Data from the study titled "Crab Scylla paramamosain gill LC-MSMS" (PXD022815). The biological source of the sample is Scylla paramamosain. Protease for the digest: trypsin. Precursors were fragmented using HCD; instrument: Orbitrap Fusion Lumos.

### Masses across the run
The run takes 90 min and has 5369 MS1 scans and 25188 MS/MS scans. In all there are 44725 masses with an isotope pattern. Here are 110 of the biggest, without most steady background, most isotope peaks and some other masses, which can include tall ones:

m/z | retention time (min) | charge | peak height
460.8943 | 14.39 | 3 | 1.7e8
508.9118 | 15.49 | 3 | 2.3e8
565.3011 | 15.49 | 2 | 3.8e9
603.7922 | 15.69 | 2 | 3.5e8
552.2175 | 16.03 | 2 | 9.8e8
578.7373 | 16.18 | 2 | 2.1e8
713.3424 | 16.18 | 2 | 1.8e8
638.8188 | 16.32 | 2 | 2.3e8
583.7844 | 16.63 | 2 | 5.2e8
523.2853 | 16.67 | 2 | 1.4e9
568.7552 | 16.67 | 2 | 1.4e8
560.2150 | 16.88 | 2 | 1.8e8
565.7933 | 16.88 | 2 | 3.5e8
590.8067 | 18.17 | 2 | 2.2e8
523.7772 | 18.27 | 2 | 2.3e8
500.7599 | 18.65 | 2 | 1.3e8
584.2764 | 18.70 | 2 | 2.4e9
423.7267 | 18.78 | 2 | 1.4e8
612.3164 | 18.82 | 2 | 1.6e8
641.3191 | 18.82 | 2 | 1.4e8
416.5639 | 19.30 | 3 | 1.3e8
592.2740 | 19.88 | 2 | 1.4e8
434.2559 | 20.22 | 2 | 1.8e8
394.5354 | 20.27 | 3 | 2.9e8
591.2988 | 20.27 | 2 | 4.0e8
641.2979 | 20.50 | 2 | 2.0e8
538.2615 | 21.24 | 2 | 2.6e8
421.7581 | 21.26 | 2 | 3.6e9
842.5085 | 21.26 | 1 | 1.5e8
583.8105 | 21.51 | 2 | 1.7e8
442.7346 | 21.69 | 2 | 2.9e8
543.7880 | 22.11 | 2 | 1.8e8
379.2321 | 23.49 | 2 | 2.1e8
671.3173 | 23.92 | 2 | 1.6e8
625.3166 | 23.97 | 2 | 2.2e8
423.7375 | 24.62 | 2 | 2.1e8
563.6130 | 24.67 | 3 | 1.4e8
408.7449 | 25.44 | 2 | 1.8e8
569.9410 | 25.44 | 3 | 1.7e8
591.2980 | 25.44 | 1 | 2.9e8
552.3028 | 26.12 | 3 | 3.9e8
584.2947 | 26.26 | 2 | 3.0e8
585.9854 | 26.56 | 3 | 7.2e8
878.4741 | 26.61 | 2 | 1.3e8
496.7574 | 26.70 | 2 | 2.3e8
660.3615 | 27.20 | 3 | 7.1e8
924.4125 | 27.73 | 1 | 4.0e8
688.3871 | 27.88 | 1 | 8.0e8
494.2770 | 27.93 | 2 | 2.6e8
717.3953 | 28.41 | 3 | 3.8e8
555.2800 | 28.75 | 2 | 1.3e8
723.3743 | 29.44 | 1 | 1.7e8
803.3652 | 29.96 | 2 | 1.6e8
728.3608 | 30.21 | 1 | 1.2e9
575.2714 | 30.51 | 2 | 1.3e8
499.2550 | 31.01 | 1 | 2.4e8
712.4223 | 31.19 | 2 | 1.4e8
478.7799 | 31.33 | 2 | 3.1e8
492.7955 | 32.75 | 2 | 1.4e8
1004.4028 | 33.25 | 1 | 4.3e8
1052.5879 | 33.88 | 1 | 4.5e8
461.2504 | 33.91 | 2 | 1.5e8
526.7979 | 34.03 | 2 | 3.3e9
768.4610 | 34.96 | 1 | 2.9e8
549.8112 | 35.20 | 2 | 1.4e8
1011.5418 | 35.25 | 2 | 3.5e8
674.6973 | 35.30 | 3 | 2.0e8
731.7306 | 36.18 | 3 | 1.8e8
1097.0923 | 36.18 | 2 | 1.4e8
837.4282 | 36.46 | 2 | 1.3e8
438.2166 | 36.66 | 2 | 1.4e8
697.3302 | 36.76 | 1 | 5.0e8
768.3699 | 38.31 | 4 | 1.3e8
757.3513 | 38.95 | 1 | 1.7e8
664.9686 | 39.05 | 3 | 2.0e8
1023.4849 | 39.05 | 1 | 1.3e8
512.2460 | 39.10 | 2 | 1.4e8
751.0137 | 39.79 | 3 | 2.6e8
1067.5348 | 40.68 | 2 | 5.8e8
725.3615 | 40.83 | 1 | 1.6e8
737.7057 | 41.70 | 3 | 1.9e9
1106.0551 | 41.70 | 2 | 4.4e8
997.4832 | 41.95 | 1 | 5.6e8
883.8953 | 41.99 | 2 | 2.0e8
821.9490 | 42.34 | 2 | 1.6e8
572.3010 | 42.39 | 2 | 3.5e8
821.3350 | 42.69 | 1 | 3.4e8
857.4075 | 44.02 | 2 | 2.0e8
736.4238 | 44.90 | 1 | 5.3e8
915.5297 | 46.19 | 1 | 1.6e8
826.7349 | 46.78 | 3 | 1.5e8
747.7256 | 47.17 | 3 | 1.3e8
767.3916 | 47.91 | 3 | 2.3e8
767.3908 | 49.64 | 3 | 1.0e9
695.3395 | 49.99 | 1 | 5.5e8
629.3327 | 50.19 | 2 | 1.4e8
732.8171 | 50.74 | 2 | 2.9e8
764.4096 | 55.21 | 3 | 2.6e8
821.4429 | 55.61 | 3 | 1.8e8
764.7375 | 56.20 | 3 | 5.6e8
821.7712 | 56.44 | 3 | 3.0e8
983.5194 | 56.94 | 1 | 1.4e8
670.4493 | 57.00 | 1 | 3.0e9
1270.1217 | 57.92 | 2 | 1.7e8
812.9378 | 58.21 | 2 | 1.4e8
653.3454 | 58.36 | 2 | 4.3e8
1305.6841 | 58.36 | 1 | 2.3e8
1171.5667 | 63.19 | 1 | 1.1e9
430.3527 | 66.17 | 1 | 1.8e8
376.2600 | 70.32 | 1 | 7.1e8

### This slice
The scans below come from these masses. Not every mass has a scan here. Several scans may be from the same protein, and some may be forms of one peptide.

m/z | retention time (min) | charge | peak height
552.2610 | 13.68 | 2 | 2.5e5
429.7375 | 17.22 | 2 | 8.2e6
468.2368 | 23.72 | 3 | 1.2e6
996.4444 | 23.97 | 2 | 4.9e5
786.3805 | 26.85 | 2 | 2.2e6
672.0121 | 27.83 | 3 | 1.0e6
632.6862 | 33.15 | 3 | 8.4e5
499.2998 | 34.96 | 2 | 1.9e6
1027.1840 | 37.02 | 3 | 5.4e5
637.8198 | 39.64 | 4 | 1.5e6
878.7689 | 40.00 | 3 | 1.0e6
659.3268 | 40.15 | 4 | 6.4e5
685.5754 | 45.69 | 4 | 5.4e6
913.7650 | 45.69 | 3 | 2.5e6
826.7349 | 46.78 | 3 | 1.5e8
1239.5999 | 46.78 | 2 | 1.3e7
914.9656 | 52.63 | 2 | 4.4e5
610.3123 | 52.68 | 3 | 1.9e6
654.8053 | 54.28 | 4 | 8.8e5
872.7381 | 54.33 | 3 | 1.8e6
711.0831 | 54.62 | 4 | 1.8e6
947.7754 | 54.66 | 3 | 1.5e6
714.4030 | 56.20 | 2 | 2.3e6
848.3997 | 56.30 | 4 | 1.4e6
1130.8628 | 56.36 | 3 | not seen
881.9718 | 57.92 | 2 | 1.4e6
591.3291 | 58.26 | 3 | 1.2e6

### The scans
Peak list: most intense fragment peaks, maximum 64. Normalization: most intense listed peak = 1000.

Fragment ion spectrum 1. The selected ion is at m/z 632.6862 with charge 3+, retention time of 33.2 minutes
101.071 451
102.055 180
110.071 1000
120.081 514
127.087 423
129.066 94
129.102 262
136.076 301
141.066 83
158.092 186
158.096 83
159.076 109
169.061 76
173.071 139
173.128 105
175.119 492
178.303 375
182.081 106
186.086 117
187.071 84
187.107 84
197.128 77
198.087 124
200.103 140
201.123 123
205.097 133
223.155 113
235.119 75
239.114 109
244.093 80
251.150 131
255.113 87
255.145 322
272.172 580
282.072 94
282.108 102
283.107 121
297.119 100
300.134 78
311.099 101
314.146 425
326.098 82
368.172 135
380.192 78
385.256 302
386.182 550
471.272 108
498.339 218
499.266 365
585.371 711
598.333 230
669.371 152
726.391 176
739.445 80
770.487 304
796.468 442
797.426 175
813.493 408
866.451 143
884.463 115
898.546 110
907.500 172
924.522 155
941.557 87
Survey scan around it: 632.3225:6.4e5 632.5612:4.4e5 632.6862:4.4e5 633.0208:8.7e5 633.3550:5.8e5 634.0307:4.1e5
Fragment annotation:
y(1) +R: 175.12
y(2) +P: 272.17
y(3) +L: 385.26
y(4) +L: 498.34
y(5) +S: 585.37
y(7) +GK[+43.0058]: 813.49
y(8) +Q: 941.56
b(3) +FTH: 386.18
b(4) +I: 499.27
b(5) +V: 598.33
b(6) +A: 669.37
b(7) +G: 726.39
b(8) +A: 797.43
b(9) +S: 884.46
y(1)-NH3: 158.09
y(2)-NH3: 255.15
y(6)-NH3: 739.45
y(7)-NH3: 796.47
y(8)-NH3: 924.52
b(3)-H2O: 368.17
b(9)-H2O: 866.45
a(4): 471.27
AG internal: 129.07
AS-H2O internal: 141.07
AS internal: 159.08
SL-CO internal: 173.13
QG internal: 186.09
AQ internal: 200.10
SL internal: 201.12
HI-CO internal: 223.16
TH internal: 239.11
HI internal: 251.15
imm Q: 101.07
imm H: 110.07
imm F: 120.08
Suggested sequence: FTHIVAGASAQGK[+43.0058]SLLPR - 90%

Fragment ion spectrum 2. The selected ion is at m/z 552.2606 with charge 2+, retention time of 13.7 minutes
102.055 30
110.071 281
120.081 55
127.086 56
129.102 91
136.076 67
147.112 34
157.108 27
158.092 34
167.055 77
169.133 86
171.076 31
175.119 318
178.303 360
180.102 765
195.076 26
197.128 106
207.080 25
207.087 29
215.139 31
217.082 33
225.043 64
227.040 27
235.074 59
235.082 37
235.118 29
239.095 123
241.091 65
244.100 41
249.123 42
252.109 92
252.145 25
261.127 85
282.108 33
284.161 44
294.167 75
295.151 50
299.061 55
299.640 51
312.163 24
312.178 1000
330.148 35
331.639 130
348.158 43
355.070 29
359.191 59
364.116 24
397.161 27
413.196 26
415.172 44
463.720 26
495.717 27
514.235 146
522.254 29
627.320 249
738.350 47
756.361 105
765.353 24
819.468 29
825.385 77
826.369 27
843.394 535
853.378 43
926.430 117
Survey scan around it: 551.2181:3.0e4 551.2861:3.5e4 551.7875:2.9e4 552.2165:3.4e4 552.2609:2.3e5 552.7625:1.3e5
Fragment annotation:
y(1) +R: 175.12
y(2) +H: 312.18
y(4) +SD: 514.24
y(5) +L: 627.32
y(6) +E: 756.36
y(7) +S: 843.39
y(8) 2+ +M[+15.9949]: 495.72
b(2) +LM[+15.9949]: 261.13
b(3) +S: 348.16
y(1)-H2O: 157.11
y(1)-NH3: 158.09
y(2)-H2O: 294.17
y(2)-NH3: 295.15
y(6)-H2O: 738.35
y(7)-H2O: 825.39
y(7)-NH3: 826.37
y(7)-H2O 2+: 413.20
y(8)-CH4SO: 926.43
y(8)-CH4SO 2+: 463.72
b(2)-CH4SO: 197.13
b(3)-CH4SO: 284.16
b(3)-H2O: 330.15
M[+15.9949]S-CO internal: 207.08
SE internal: 217.08
M[+15.9949]S internal: 235.07
M[+15.9949]SE internal: 364.12
imm E: 102.06
imm H: 110.07
Suggested sequence: LM[+15.9949]SELSDHR - 99%

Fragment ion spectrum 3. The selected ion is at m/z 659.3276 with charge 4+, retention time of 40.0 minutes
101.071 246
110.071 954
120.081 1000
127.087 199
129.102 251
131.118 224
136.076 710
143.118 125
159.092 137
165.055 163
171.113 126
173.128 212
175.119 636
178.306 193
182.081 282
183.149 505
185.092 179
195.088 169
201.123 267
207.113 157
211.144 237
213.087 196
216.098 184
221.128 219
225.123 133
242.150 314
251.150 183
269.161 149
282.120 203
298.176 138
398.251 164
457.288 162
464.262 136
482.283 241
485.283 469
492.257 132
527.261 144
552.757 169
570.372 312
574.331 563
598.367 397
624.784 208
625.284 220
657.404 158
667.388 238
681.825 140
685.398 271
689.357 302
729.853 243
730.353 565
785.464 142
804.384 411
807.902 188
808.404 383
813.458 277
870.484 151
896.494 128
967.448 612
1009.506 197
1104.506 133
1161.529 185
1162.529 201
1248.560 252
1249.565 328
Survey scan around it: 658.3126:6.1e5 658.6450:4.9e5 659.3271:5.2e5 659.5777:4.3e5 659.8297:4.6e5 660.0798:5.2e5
Fragment annotation:
y(1) +R: 175.12
y(6): 574.33
y(7) +D: 689.36
y(8) +D: 804.38
y(9) +Y: 967.45
y(10) +H: 1104.51
y(10) 2+: 552.76
y(11) +G: 1161.53
y(12) +S: 1248.56
y(12) 2+: 624.78
y(14) 2+ +PL: 729.85
b(3) +RLQ: 398.25
b(4) +S: 485.28
b(5) +L: 598.37
b(6) +S: 685.40
b(7) +Q: 813.46
b(2)-NH3 2+: 127.09
b(6)-H2O: 667.39
b(8)-H2O: 896.49
a(4): 457.29
a(5): 570.37
a(6): 657.40
a(7): 785.46
SL-CO internal: 173.13
PL-CO internal: 183.15
DP-CO internal: 185.09
GH internal: 195.09
SL internal: 201.12
PL internal: 211.14
DP internal: 213.09
QS internal: 216.10
LQ internal: 242.15
SGH internal: 282.12
PLS internal: 298.18
PLSGH internal: 492.26
imm Q: 101.07
imm H: 110.07
imm F: 120.08
imm Y: 136.08
y(12) 2+ isotope: 625.28
y(11) isotope: 1162.53
y(12) isotope: 1249.57
Suggested sequence: RLQSLSQTFDPLSGHYDDGGVSVR - 99%

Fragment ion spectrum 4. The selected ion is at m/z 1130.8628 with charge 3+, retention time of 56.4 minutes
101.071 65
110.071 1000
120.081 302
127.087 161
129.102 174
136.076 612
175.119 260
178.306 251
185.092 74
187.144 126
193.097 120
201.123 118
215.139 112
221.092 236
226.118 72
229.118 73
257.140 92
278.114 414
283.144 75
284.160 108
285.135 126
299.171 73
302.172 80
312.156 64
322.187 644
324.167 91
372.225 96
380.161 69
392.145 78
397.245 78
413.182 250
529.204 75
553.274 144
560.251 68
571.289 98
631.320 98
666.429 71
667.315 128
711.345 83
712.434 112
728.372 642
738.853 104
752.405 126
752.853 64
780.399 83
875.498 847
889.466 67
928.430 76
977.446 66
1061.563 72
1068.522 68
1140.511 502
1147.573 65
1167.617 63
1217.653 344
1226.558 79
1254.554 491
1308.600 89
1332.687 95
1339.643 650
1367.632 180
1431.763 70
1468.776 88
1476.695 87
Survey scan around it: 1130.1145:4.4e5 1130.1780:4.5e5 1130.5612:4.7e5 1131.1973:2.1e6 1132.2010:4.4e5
Fragment annotation:
b(2) +YG: 221.09
b(3) +G: 278.11
b(8): 928.43
b(10) +PD: 1140.51
b(11) +N: 1254.55
b(12) +I: 1367.63
b(13) 2+ +H: 752.85
y(7)-CH4SO: 875.50
y(9)-CH4SO: 1061.56
y(11)-CH4SO: 1217.65
y(12)-CH4SO: 1332.69
a(2): 193.10
a(11): 1226.56
a(12): 1339.64
FED internal: 392.15
HFED internal: 529.20
PSRPD internal: 553.27
PSRPDN internal: 667.32
imm H: 110.07
imm F: 120.08
imm Y: 136.08
Suggested sequence: YGGYFPSRPDNIHFEDVDGVADIRDM[+15.9949]LLY - 65%

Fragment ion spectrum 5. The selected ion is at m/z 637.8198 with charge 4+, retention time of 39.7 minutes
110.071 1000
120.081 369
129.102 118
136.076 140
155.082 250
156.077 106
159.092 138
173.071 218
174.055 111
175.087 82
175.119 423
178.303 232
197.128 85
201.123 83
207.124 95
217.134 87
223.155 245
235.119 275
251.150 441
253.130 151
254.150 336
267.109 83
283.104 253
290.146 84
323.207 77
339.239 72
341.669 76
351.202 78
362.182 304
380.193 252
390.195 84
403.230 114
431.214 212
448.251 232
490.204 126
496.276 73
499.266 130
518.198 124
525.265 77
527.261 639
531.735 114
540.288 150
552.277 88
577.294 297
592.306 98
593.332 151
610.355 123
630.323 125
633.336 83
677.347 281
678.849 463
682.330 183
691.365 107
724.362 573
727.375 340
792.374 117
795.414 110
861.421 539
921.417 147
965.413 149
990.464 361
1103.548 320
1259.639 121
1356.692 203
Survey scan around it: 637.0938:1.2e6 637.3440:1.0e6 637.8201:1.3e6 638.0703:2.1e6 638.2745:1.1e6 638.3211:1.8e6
Fragment annotation:
y(1) +R: 175.12
y(4) +TAT: 448.25
y(5) +E: 577.29
y(6) +F: 724.36
y(7) +H: 861.42
y(7) 2+: 431.21
y(8) +E: 990.46
y(9) +L: 1103.55
y(9) 2+: 552.28
y(11) +GV: 1259.64
y(11) 2+: 630.32
y(12) +P: 1356.69
y(12) 2+: 678.85
y(13) 2+ +P: 727.38
b(3)-H2O: 283.10
b(5)-NH3: 518.20
b(9)-NH3: 965.41
PG internal: 155.08
PH-CO internal: 207.12
PH internal: 235.12
PGV internal: 254.15
EH internal: 267.11
PPGV internal: 351.20
LEH-H2O internal: 362.18
LEH internal: 380.19
PGVLE internal: 496.28
LEHF internal: 527.26
PPGVLE internal: 593.33
PGVLEH internal: 633.34
PHGKFD internal: 682.33
imm H: 110.07
imm F: 120.08
Suggested sequence: QGDPHGKFDLPPGVLEHFETATR - 90%

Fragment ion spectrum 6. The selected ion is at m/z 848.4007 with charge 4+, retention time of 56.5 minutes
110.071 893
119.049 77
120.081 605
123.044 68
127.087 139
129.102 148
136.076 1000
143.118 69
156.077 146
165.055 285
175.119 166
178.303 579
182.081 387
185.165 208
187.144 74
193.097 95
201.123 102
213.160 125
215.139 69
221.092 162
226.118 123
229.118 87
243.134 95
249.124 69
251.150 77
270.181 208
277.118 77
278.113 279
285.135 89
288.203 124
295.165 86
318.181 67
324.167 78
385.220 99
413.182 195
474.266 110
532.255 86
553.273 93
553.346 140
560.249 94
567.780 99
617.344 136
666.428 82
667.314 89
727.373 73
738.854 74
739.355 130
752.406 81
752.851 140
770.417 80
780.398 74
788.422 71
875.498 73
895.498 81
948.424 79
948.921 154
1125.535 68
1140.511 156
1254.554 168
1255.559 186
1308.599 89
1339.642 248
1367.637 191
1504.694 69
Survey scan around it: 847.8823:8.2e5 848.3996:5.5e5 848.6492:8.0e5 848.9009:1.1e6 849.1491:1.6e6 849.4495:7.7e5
Fragment annotation:
y(1) +Y: 182.08
y(2) +L: 295.17
b(2) +YG: 221.09
b(3) +G: 278.11
b(10): 1140.51
b(11) +N: 1254.55
b(12) +I: 1367.64
b(13) +H: 1504.69
b(13) 2+: 752.85
b(16) 2+ +FED: 948.42
y(7)-CH4SO: 875.50
a(2): 193.10
a(12): 1339.64
DI-CO internal: 201.12
DI internal: 229.12
FE-CO internal: 249.12
IH internal: 251.15
FE internal: 277.12
HF internal: 285.14
DIR internal: 385.22
IRDM[+15.9949] internal: 532.26
PSRPD internal: 553.27
PSRPDN internal: 667.31
imm H: 110.07
imm F: 120.08
imm Y: 136.08
b(16) 2+ isotope: 948.92
b(11) isotope: 1255.56
Suggested sequence: YGGYFPSRPDNIHFEDVDGVADIRDM[+15.9949]LLY - 90%

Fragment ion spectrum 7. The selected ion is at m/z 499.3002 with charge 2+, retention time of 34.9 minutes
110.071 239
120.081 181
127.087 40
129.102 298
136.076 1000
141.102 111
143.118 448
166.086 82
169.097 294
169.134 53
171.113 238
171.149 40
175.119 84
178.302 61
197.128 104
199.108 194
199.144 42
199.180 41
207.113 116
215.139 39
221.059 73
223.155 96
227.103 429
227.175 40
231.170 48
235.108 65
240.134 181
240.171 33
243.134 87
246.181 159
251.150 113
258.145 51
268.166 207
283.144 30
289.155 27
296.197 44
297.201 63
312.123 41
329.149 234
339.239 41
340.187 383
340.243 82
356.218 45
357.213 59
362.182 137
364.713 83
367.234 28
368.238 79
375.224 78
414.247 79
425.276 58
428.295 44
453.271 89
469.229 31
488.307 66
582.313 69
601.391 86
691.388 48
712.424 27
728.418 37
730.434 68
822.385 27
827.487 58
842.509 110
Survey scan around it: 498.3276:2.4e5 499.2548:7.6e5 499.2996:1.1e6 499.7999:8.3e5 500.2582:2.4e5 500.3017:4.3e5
Fragment annotation:
y(2) +KV: 246.18
y(3) +E: 375.22
y(4) +I: 488.31
y(5) +I: 601.39
y(6) +E: 730.43
y(7) +P: 827.49
y(7) 2+: 414.25
b(2) +AV: 171.11
b(3) +P: 268.17
y(3)-H2O: 357.21
y(6)-H2O: 712.42
a(2): 143.12
a(3): 240.17
PEI internal: 340.19
EII internal: 356.22
PEII internal: 453.27
PEIIE internal: 582.31
Suggested sequence: AVPEIIEKV - 99%

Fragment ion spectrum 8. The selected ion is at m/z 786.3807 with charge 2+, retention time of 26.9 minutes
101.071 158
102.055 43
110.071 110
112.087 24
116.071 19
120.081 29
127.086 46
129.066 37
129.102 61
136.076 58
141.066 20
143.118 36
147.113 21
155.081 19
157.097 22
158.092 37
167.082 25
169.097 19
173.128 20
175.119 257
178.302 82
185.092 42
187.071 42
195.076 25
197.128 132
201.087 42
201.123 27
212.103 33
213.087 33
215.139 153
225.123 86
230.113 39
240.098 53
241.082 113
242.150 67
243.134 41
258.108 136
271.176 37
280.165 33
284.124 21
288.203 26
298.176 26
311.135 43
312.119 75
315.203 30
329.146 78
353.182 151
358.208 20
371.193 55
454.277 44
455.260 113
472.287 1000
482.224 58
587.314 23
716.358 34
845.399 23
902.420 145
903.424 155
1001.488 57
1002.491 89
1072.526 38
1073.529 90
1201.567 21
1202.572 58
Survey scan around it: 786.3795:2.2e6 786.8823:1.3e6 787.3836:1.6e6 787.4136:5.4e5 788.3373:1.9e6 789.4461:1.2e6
Fragment annotation:
y(1) +R: 175.12
y(2) +L: 288.20
y(4) +PS: 472.29
y(5) +D: 587.31
y(6) +E: 716.36
y(7) +E: 845.40
y(8) +G: 902.42
y(9) +V: 1001.49
y(10) +A: 1072.53
y(11) +E: 1201.57
b(2) +EL: 243.13
b(3) +Q: 371.19
y(1)-NH3: 158.09
y(2)-NH3: 271.18
y(3)-NH3: 358.21
y(4)-H2O: 454.28
y(4)-NH3: 455.26
b(2)-H2O: 225.12
b(3)-H2O: 353.18
b(4)-H2O: 482.22
a(1): 102.06
a(2): 215.14
VG-CO internal: 129.10
VG internal: 157.10
PS-H2O internal: 167.08
SL-CO internal: 173.13
PS internal: 185.09
GE internal: 187.07
EA internal: 201.09
SL internal: 201.12
DP internal: 213.09
QE-CO internal: 230.11
QE-H2O internal: 240.10
LQ internal: 242.15
QE internal: 258.11
PSL-H2O internal: 280.17
PSL internal: 298.18
QEA-H2O internal: 311.14
QEA internal: 329.15
imm Q: 101.07
imm R-NH3: 112.09
y(8) isotope: 903.42
Suggested sequence: ELQEAVGEEDPSLR - 99%

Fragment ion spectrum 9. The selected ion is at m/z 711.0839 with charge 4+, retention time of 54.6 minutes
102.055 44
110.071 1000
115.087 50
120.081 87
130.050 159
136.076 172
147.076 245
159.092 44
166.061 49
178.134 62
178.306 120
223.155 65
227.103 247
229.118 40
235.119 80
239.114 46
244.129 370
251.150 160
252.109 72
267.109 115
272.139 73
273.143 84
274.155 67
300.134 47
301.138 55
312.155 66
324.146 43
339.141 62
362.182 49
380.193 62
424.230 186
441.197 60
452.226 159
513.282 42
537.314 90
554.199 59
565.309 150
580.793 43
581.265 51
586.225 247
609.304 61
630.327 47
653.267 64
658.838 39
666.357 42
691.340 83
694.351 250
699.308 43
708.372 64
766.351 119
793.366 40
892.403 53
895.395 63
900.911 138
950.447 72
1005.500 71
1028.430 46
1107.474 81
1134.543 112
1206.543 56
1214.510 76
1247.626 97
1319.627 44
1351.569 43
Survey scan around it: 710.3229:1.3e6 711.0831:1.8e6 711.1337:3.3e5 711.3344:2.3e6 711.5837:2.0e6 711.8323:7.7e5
Fragment annotation:
y(1) +Q: 147.08
y(2) +P: 244.13
b(4): 452.23
b(5) +L: 565.31
b(6) +E: 694.35
b(9) +PVD: 1005.50
b(10) +E: 1134.54
b(11) +L: 1247.63
b(15) 2+: 900.91
b(16) 2+ +V: 950.45
y(1)-NH3: 130.05
y(2)-NH3: 227.10
b(5)-H2O 2+: 274.16
b(15)-NH3 2+: 892.40
a(4): 424.23
a(5): 537.31
a(6): 666.36
HL-CO internal: 223.16
HE-CO internal: 239.11
HL internal: 251.15
NH internal: 252.11
HE internal: 267.11
PVD internal: 312.16
HW internal: 324.15
SNH internal: 339.14
HLE-H2O internal: 362.18
HLE internal: 380.19
EPVD internal: 441.20
HWDD internal: 554.20
PVDELH internal: 691.34
imm E: 102.06
imm H: 110.07
imm F: 120.08
imm W: 159.09
Suggested sequence: LSNHLEPVDELHWDDVIHEGFDPQ - 90%

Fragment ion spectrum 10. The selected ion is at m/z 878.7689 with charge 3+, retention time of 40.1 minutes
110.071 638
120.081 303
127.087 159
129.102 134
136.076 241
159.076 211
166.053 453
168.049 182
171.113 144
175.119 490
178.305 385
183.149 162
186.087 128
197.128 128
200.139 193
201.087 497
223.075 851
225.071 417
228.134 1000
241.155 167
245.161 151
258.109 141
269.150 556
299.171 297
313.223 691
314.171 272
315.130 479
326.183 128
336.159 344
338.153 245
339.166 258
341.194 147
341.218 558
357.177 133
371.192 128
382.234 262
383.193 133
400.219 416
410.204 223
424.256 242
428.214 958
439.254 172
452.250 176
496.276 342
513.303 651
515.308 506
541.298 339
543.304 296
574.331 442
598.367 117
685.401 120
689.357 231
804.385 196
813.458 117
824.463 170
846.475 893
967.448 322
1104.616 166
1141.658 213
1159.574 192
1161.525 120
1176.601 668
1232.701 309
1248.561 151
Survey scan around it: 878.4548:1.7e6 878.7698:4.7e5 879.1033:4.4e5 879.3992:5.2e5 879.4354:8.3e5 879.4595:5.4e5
The same neutral mass as scan 3, at another charge and at about the same time. Shared peaks include that scan's b(7), y(1), y(6), y(7), y(8), y(9), y(11) and y(12).
Fragment annotation:
y(1) +R: 175.12
y(6): 574.33
y(7) +D: 689.36
y(8) +D: 804.39
y(9) +Y: 967.45
y(11) +GH: 1161.53
y(12) +S: 1248.56
b(5): 598.37
b(6) +S: 685.40
b(7) +Q: 813.46
b(10) +TFD: 1176.60
b(2)-NH3 2+: 127.09
b(10)-NH3: 1159.57
imm H: 110.07
imm F: 120.08
imm Y: 136.08
Suggested sequence: RLQSLSQTFDPLSGHYDDGGVSVR - 90%

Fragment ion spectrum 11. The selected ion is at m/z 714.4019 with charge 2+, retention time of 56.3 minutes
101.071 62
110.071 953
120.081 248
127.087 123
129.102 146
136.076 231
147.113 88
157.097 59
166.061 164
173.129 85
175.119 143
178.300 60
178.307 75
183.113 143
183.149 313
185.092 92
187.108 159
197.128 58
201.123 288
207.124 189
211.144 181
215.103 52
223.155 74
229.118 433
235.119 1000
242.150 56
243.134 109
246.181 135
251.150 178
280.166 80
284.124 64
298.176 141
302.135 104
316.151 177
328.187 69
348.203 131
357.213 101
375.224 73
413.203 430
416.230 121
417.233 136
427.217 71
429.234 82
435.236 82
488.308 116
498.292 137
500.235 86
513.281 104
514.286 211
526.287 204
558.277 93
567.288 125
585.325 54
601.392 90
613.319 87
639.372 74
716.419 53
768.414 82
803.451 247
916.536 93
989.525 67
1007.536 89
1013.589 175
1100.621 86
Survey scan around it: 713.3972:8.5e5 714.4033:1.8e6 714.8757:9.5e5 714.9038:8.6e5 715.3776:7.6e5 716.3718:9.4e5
Fragment annotation:
y(1) +K: 147.11
y(2) +V: 246.18
y(3) +E: 375.22
y(4) +I: 488.31
y(5) +I: 601.39
y(6) +D: 716.42
y(7) +S: 803.45
y(8) +I: 916.54
y(9) +P: 1013.59
y(10) +S: 1100.62
b(2) +LD: 229.12
b(3) +V: 328.19
y(1)-H2O: 129.10
y(3)-H2O: 357.21
y(9)-H2O 2+: 498.29
a(2): 201.12
SPI-H2O internal: 280.17
DVS-H2O internal: 284.12
SPI internal: 298.18
DVS internal: 302.14
ISD internal: 316.15
PISD internal: 413.20
ISDI internal: 429.23
PISDI internal: 526.29
PISDII internal: 639.37
Suggested sequence: LDVSPISDIIEVK - 99%

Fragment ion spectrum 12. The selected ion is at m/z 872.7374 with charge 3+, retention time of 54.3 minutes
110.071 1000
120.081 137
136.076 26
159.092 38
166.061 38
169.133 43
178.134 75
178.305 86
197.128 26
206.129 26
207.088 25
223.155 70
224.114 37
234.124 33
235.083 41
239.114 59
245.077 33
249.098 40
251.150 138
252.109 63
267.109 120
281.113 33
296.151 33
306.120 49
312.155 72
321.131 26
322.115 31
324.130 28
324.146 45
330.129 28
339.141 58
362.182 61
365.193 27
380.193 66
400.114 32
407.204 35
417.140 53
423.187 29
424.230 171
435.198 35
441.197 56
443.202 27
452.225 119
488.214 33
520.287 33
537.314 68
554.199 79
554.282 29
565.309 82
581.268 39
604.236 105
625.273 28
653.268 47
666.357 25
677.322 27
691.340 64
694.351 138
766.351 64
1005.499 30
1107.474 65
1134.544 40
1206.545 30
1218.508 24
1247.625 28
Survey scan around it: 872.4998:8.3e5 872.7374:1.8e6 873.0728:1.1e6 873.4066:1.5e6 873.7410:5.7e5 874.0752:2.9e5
Compared with scan 9, this peptide measures about 225.12 Da lighter. The peaks in common include that scan's b(4), b(5), b(6), b(9), b(10) and b(11).
Fragment annotation:
y(2) +FD: 281.11
y(5) +HEG: 604.24
b(4): 452.23
b(5) +L: 565.31
b(6) +E: 694.35
b(9) +PVD: 1005.50
b(10) +E: 1134.54
b(11) +L: 1247.63
b(4)-NH3: 435.20
b(6)-NH3: 677.32
a(4): 424.23
a(5): 537.31
a(6): 666.36
PV-CO internal: 169.13
PV internal: 197.13
HL-CO internal: 223.16
NH-CO internal: 224.11
HE-CO internal: 239.11
DE internal: 245.08
HE-H2O internal: 249.10
HL internal: 251.15
NH internal: 252.11
HE internal: 267.11
HW-CO internal: 296.15
HEG-H2O internal: 306.12
PVD internal: 312.16
SNH-H2O internal: 321.13
HEG internal: 324.13
HW internal: 324.15
DDV internal: 330.13
SNH internal: 339.14
HLE-H2O internal: 362.18
NHL internal: 365.19
HLE internal: 380.19
WDD internal: 417.14
EPVD internal: 441.20
HWDD internal: 554.20
PVDEL internal: 554.28
PVDELH internal: 691.34
imm H: 110.07
imm F: 120.08
imm W: 159.09
Suggested sequence: LSNHLEPVDELHWDDVIHEGFD - 90%

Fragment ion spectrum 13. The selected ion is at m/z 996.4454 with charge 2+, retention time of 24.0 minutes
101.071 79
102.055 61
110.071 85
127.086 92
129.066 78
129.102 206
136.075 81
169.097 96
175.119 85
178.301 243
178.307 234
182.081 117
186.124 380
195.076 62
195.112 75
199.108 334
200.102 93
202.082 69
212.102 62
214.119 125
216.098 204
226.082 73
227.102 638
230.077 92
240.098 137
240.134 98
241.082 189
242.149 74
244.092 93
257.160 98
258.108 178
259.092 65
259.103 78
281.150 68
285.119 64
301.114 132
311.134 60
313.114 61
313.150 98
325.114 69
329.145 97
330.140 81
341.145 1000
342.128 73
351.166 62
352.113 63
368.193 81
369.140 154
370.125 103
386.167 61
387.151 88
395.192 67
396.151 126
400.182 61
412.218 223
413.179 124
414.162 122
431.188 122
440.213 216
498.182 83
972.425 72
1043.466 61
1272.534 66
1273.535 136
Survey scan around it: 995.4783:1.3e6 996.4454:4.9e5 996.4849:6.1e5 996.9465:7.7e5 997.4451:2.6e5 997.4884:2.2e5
Fragment annotation:
y(1) +Y: 182.08
y(2) +V: 281.15
y(3) +N: 395.19
b(2) +KQ: 257.16
b(8): 972.43
b(9) +A: 1043.47
b(12) +GGD: 1272.53
b(2)-NH3: 240.13
b(3)-H2O: 368.19
imm Q: 101.07
imm E: 102.06
imm Y: 136.08
Suggested sequence: KQEEEQEAAGGDVPENVY - 90%

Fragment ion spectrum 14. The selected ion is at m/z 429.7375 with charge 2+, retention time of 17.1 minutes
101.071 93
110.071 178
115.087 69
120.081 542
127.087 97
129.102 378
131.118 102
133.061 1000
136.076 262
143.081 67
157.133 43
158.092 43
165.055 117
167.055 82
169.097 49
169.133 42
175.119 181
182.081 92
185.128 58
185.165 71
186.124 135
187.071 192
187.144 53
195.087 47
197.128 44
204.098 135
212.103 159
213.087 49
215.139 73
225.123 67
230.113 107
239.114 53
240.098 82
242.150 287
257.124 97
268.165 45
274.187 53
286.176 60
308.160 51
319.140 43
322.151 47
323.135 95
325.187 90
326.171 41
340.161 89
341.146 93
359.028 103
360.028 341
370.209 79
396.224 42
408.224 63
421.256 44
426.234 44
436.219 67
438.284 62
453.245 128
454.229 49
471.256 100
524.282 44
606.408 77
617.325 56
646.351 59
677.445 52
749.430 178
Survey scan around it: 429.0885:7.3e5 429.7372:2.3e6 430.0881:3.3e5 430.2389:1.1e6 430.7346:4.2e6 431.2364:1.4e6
Fragment annotation:
y(1) +R: 175.12
y(2) +V: 274.19
y(5) +VDE: 617.33
b(2) +LQ: 242.15
y(1)-NH3: 158.09
b(2)-NH3: 225.12
imm Q: 101.07
Suggested sequence: LQVDEVR - 80%

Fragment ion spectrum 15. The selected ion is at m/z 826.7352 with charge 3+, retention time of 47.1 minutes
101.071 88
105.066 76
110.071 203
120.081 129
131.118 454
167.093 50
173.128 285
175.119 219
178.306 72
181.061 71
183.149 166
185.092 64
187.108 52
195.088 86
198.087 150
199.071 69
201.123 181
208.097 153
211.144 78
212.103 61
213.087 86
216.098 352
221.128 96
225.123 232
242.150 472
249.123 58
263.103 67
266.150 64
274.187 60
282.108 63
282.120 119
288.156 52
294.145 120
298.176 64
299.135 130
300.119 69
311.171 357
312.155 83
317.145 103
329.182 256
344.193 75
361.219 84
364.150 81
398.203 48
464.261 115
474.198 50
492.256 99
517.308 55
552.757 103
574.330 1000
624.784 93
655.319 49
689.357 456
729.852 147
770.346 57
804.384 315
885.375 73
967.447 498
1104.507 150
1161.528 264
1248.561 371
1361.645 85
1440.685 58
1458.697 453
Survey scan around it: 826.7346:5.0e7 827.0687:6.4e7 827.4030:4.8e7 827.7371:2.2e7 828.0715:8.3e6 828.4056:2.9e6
Compared with scan 3, this peptide measures about 156.10 Da lighter. Shared peaks include that scan's y(8), y(9), y(10), y(10) 2+, y(11), y(12), y(12) 2+ and y(14) 2+. Moved by the same mass: that scan's b(3) to 242.15 (b(2) here), b(4) to 329.18 (b(3) here).
Fragment annotation:
y(1) +R: 175.12
y(2) +V: 274.19
y(3) +S: 361.22
y(5) +GV: 517.31
y(6) +G: 574.33
y(7) +D: 689.36
y(8) +D: 804.38
y(9) +Y: 967.45
y(10) +H: 1104.51
y(10) 2+: 552.76
y(11) +G: 1161.53
y(12) +S: 1248.56
y(12) 2+: 624.78
y(13) +L: 1361.65
y(14) +P: 1458.70
y(14) 2+: 729.85
b(2) +LQ: 242.15
b(3) +S: 329.18
y(3)-NH3: 344.19
y(14)-H2O: 1440.69
b(2)-NH3: 225.12
b(3)-H2O: 311.17
b(3)-NH3: 312.16
GH-CO internal: 167.09
SL-CO internal: 173.13
PL-CO internal: 183.15
DP-CO internal: 185.09
VS internal: 187.11
GH internal: 195.09
QS-H2O internal: 198.09
SL internal: 201.12
PL internal: 211.14
DP internal: 213.09
QS internal: 216.10
TF-CO internal: 221.13
TF internal: 249.12
FD internal: 263.10
SGH internal: 282.12
SLS internal: 288.16
PLS internal: 298.18
SQT-H2O internal: 299.14
SQT internal: 317.15
TFD internal: 364.15
PLSGH internal: 492.26
PLSGHY internal: 655.32
imm Q: 101.07
imm H: 110.07
imm F: 120.08
Suggested sequence: LQSLSQTFDPLSGHYDDGGVSVR - 99%

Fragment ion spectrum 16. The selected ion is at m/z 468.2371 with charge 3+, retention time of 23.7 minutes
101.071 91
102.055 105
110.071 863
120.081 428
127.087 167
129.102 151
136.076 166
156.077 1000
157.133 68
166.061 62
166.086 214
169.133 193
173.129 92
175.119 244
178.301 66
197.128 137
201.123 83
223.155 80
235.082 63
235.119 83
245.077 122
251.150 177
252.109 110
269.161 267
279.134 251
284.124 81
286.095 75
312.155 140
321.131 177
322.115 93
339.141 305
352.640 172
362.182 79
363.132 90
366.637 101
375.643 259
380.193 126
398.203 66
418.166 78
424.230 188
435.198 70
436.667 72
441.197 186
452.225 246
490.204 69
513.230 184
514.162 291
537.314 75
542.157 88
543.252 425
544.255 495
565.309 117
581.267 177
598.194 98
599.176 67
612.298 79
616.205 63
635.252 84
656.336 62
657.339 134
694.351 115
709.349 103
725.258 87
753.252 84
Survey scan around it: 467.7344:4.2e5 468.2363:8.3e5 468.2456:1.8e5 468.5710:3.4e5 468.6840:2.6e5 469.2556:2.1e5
Relative to scan 12, this peptide measures about 1213.50 Da lighter. The peaks in common include that scan's b(4), b(5) and b(6).
Fragment annotation:
y(1) +H: 156.08
y(2) +L: 269.16
y(3) +E: 398.20
y(4) +D: 513.23
y(5) +V: 612.30
y(6) +P: 709.35
b(2) +LS: 201.12
b(4) +NH: 452.23
b(5) +L: 565.31
b(6) +E: 694.35
y(2)-H2O: 251.15
y(3)-H2O: 380.19
b(4)-NH3: 435.20
a(2): 173.13
a(4): 424.23
a(5): 537.31
PVD internal: 312.16
SNH-H2O internal: 321.13
SNH internal: 339.14
EPVD internal: 441.20
imm E: 102.06
imm H: 110.07
Suggested sequence: LSNHLEPVDELH - 99%

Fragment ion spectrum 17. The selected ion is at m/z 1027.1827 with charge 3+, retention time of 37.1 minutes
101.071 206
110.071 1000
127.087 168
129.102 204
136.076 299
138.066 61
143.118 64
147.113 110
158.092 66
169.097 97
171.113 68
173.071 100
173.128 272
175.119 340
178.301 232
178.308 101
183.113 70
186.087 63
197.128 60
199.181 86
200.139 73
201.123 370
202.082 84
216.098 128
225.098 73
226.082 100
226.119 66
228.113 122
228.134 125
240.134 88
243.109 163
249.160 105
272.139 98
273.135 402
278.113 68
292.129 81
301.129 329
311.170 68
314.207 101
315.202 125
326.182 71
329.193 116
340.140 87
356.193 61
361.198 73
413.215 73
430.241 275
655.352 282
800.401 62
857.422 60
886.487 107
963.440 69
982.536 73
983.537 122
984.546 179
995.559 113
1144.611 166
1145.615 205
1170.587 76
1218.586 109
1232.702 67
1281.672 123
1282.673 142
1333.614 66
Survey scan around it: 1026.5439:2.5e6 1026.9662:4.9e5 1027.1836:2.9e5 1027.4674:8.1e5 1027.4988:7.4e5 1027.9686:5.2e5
Fragment annotation: none made
Suggested sequence: unknown

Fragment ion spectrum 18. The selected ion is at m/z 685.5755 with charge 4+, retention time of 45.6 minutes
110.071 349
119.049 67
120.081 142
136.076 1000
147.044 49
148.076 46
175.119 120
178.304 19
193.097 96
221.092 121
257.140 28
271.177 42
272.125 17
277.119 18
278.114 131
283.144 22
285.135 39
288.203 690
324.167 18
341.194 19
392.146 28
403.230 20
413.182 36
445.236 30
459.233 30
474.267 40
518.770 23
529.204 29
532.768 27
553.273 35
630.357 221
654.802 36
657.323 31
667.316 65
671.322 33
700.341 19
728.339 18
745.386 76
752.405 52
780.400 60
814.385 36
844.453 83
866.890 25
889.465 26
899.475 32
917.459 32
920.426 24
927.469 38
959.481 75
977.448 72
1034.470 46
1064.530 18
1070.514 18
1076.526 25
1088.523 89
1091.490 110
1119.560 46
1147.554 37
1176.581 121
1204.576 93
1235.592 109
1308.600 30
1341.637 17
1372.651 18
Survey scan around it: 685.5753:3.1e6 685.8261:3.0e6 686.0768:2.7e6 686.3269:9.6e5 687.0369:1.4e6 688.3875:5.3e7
Fragment annotation:
y(1) +R: 175.12
y(2) +I: 288.20
y(3) +D: 403.23
y(4) +A: 474.27
y(6) +GV: 630.36
y(7) +D: 745.39
y(8) +V: 844.45
y(9) +D: 959.48
y(10) +E: 1088.52
y(11) +F: 1235.59
y(12) +H: 1372.65
y(19) 2+: 1076.53
b(2) +YG: 221.09
b(3) +G: 278.11
y(2)-NH3: 271.18
y(10)-H2O: 1070.51
a(2): 193.10
HF-CO internal: 257.14
VDG internal: 272.13
FE internal: 277.12
HF internal: 285.14
PSR internal: 341.19
FED internal: 392.15
HFED internal: 529.20
PSRPD internal: 553.27
PSRPDN internal: 667.32
imm H: 110.07
imm F: 120.08
imm Y: 136.08
Suggested sequence: YGGYFPSRPDNIHFEDVDGVADIR - 99%

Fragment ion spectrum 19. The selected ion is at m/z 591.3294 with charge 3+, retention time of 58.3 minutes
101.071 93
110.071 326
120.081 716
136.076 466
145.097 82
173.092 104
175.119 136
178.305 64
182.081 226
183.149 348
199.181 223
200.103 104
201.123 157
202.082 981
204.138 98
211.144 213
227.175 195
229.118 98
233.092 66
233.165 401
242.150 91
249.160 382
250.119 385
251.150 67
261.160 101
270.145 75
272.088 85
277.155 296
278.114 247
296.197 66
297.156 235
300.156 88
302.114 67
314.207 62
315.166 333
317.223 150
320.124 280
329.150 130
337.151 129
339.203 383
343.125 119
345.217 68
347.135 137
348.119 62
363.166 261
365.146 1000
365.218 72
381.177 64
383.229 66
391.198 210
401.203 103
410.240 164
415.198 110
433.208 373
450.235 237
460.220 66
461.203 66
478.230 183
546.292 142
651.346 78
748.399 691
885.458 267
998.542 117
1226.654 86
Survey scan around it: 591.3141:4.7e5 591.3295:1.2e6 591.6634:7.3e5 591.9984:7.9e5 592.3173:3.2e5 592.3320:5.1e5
Fragment annotation:
y(1) +R: 175.12
y(5): 651.35
y(6) +P: 748.40
y(7) +H: 885.46
y(8) +L: 998.54
y(10) +DL: 1226.65
b(2) +FL: 261.16
a(2): 233.17
AID internal: 300.16
TAID internal: 401.20
imm H: 110.07
imm F: 120.08
Suggested sequence: FLTAIDLLHPSFLER - 99%

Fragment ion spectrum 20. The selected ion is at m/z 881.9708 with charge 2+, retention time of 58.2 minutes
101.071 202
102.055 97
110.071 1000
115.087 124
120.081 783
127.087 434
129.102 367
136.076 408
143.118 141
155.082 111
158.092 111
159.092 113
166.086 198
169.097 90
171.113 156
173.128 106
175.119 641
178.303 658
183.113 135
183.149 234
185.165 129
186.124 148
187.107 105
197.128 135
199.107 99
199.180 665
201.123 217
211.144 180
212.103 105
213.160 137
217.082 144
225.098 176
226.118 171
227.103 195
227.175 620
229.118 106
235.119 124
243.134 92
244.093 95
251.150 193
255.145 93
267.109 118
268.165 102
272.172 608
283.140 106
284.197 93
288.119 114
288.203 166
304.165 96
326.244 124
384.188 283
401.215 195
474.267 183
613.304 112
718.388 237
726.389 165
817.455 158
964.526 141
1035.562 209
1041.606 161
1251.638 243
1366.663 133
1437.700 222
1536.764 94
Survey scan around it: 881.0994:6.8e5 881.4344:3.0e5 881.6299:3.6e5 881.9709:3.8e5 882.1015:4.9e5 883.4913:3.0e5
Fragment annotation:
y(1) +R: 175.12
y(2) +E: 304.17
y(3) +P: 401.22
y(6) +GFL: 718.39
y(7) +V: 817.46
y(8) +F: 964.53
y(9) +A: 1035.56
y(11) +SE: 1251.64
y(12) +D: 1366.66
y(13) +A: 1437.70
y(14) +V: 1536.76
b(2) +IL: 227.18
b(3) +V: 326.24
y(1)-NH3: 158.09
y(3)-NH3: 384.19
a(2): 199.18
LVA internal: 284.20
SEA internal: 288.12
imm E: 102.06
imm F: 120.08
Suggested sequence: ILVADSEAFVGFLPER - 99%

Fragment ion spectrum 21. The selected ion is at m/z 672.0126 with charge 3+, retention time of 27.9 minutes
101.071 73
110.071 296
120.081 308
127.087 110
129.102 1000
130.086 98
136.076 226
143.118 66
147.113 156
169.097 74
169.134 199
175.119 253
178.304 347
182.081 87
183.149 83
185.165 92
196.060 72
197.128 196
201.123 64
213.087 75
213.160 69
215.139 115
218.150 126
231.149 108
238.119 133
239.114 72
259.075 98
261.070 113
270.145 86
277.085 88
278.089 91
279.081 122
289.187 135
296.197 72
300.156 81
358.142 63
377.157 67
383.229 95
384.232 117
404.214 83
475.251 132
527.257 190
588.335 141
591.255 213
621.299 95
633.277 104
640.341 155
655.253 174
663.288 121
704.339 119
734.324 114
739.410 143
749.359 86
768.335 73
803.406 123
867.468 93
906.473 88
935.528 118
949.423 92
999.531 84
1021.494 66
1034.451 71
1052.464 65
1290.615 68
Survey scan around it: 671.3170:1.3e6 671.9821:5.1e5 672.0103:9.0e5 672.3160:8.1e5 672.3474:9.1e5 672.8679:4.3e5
Fragment annotation:
y(1) +K: 147.11
y(2) +A: 218.15
y(3) +A: 289.19
y(4) +D: 404.21
y(5) +A: 475.25
y(6) +L: 588.34
y(14): 1290.62
y(1)-H2O: 129.10
y(1)-NH3: 130.09
y(2)-NH3: 201.12
imm H: 110.07
imm F: 120.08
Suggested sequence: KFPITHGDASADSVLADAAK - 90%

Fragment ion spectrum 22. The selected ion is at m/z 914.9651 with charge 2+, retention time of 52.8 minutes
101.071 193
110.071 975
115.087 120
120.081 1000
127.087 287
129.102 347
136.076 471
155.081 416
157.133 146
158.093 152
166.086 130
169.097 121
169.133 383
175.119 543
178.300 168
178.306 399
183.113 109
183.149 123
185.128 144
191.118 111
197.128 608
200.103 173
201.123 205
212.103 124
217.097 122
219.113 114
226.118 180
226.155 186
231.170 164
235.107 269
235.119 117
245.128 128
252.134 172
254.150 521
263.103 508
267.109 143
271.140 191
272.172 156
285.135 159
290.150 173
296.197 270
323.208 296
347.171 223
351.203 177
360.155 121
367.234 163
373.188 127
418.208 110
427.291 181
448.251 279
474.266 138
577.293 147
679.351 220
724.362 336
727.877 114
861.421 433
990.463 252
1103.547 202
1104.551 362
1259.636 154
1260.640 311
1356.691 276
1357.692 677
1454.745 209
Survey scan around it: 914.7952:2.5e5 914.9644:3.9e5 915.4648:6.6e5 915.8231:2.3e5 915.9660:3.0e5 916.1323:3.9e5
Relative to scan 5, this peptide measures about 719.33 Da lighter. The peaks in common include scan 5's y(4), y(5), y(6), y(7), y(8), y(9), y(11) and y(12).
Fragment annotation:
y(1) +R: 175.12
y(4) +TAT: 448.25
y(5) +E: 577.29
y(6) +F: 724.36
y(7) +H: 861.42
y(8) +E: 990.46
y(9) +L: 1103.55
y(11) +GV: 1259.64
y(12) +P: 1356.69
b(2) +FD: 263.10
y(1)-NH3: 158.09
a(2): 235.11
PPG internal: 252.13
PGV internal: 254.15
PPGV internal: 351.20
PGVL internal: 367.23
imm H: 110.07
imm F: 120.08
Suggested sequence: FDLPPGVLEHFETATR - 98%

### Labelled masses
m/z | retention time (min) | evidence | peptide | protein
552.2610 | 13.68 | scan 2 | LM[+15.9949]SELSDHR | Tyrosinase copper-binding domain-containing protein (A0AAW0T520)
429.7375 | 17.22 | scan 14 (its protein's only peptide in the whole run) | LQVDEVR (uncertain) | Xaa-Pro dipeptidase (A0AAW0TG08), if the peptide is right (rests on one peptide)
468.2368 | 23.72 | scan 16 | LSNHLEPVDELH | Tyrosinase copper-binding domain-containing protein (A0AAW0T520)
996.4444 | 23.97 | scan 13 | KQEEEQEAAGGDVPENVY | Ubiquitin carboxyl-terminal hydrolase (A0AAW0U8B2)
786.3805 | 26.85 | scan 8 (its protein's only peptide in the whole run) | ELQEAVGEEDPSLR | Enoyl-CoA hydratase domain-containing protein 3, mitochondrial (A0AAW0TSU6) (rests on one peptide)
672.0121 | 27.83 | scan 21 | KFPITHGDASADSVLADAAK | Ubiquitin carboxyl-terminal hydrolase (A0AAW0U8B2)
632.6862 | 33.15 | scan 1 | FTHIVAGASAQGK[+43.0058]SLLPR | Electron transfer flavoprotein subunit alpha (A0AAW0URM5)
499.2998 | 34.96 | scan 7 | AVPEIIEKV | Electron transfer flavoprotein subunit alpha (A0AAW0URM5)
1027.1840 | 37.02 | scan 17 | unknown | -
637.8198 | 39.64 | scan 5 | QGDPHGKFDLPPGVLEHFETATR | Tyrosinase copper-binding domain-containing protein (A0AAW0T520)
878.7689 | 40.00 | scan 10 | RLQSLSQTFDPLSGHYDDGGVSVR | Tyrosinase copper-binding domain-containing protein (A0AAW0T520)
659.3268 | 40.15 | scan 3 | RLQSLSQTFDPLSGHYDDGGVSVR | Tyrosinase copper-binding domain-containing protein (A0AAW0T520)
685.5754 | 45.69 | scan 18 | YGGYFPSRPDNIHFEDVDGVADIR | Tyrosinase copper-binding domain-containing protein (A0AAW0T520)
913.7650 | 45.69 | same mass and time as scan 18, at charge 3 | YGGYFPSRPDNIHFEDVDGVADIR | Tyrosinase copper-binding domain-containing protein (A0AAW0T520)
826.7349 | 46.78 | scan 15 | LQSLSQTFDPLSGHYDDGGVSVR | Tyrosinase copper-binding domain-containing protein (A0AAW0T520)
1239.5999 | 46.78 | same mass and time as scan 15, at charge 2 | LQSLSQTFDPLSGHYDDGGVSVR | Tyrosinase copper-binding domain-containing protein (A0AAW0T520)
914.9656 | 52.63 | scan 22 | FDLPPGVLEHFETATR | Tyrosinase copper-binding domain-containing protein (A0AAW0T520)
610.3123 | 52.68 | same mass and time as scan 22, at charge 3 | FDLPPGVLEHFETATR | Tyrosinase copper-binding domain-containing protein (A0AAW0T520)
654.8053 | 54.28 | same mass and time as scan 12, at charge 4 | LSNHLEPVDELHWDDVIHEGFD | Tyrosinase copper-binding domain-containing protein (A0AAW0T520)
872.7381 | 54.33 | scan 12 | LSNHLEPVDELHWDDVIHEGFD | Tyrosinase copper-binding domain-containing protein (A0AAW0T520)
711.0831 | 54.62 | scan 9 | LSNHLEPVDELHWDDVIHEGFDPQ | Tyrosinase copper-binding domain-containing protein (A0AAW0T520)
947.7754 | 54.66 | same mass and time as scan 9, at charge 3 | LSNHLEPVDELHWDDVIHEGFDPQ | Tyrosinase copper-binding domain-containing protein (A0AAW0T520)
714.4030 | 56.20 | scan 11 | LDVSPISDIIEVK | Electron transfer flavoprotein subunit alpha (A0AAW0URM5)
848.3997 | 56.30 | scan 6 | YGGYFPSRPDNIHFEDVDGVADIRDM[+15.9949]LLY | Tyrosinase copper-binding domain-containing protein (A0AAW0T520)
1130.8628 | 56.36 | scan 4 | YGGYFPSRPDNIHFEDVDGVADIRDM[+15.9949]LLY (uncertain) | Tyrosinase copper-binding domain-containing protein (A0AAW0T520), if the peptide is right
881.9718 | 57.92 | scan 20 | ILVADSEAFVGFLPER | Electron transfer flavoprotein subunit alpha (A0AAW0URM5)
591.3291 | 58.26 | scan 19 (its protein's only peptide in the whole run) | FLTAIDLLHPSFLER | Glutathione S-transferase kappa (A0AAW0SYR2) (rests on one peptide)

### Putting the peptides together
- Scans 1, 7, 11 and 20: 4 peptides of Electron transfer flavoprotein subunit alpha (O3P69_000669, A0AAW0URM5). These scans cover residues 76-91, 105-122, 127-139 and 323-331 of its 331 residues.
- Scans 2, 3, 5, 6, 9, 10, 12, 15, 16, 18 and 22: 10 peptides of Tyrosinase copper-binding domain-containing protein (O3P69_015327, A0AAW0T520). These scans cover residues 47-70, 72-80, 253-276, 281-309 and 371-393 of its 668 residues. Scan 4 may belong here too.
- Scans 13 and 21: 2 peptides of Ubiquitin carboxyl-terminal hydrolase (O3P69_005397, A0AAW0U8B2). These scans cover residues 214-231 and 333-352 of its 376 residues.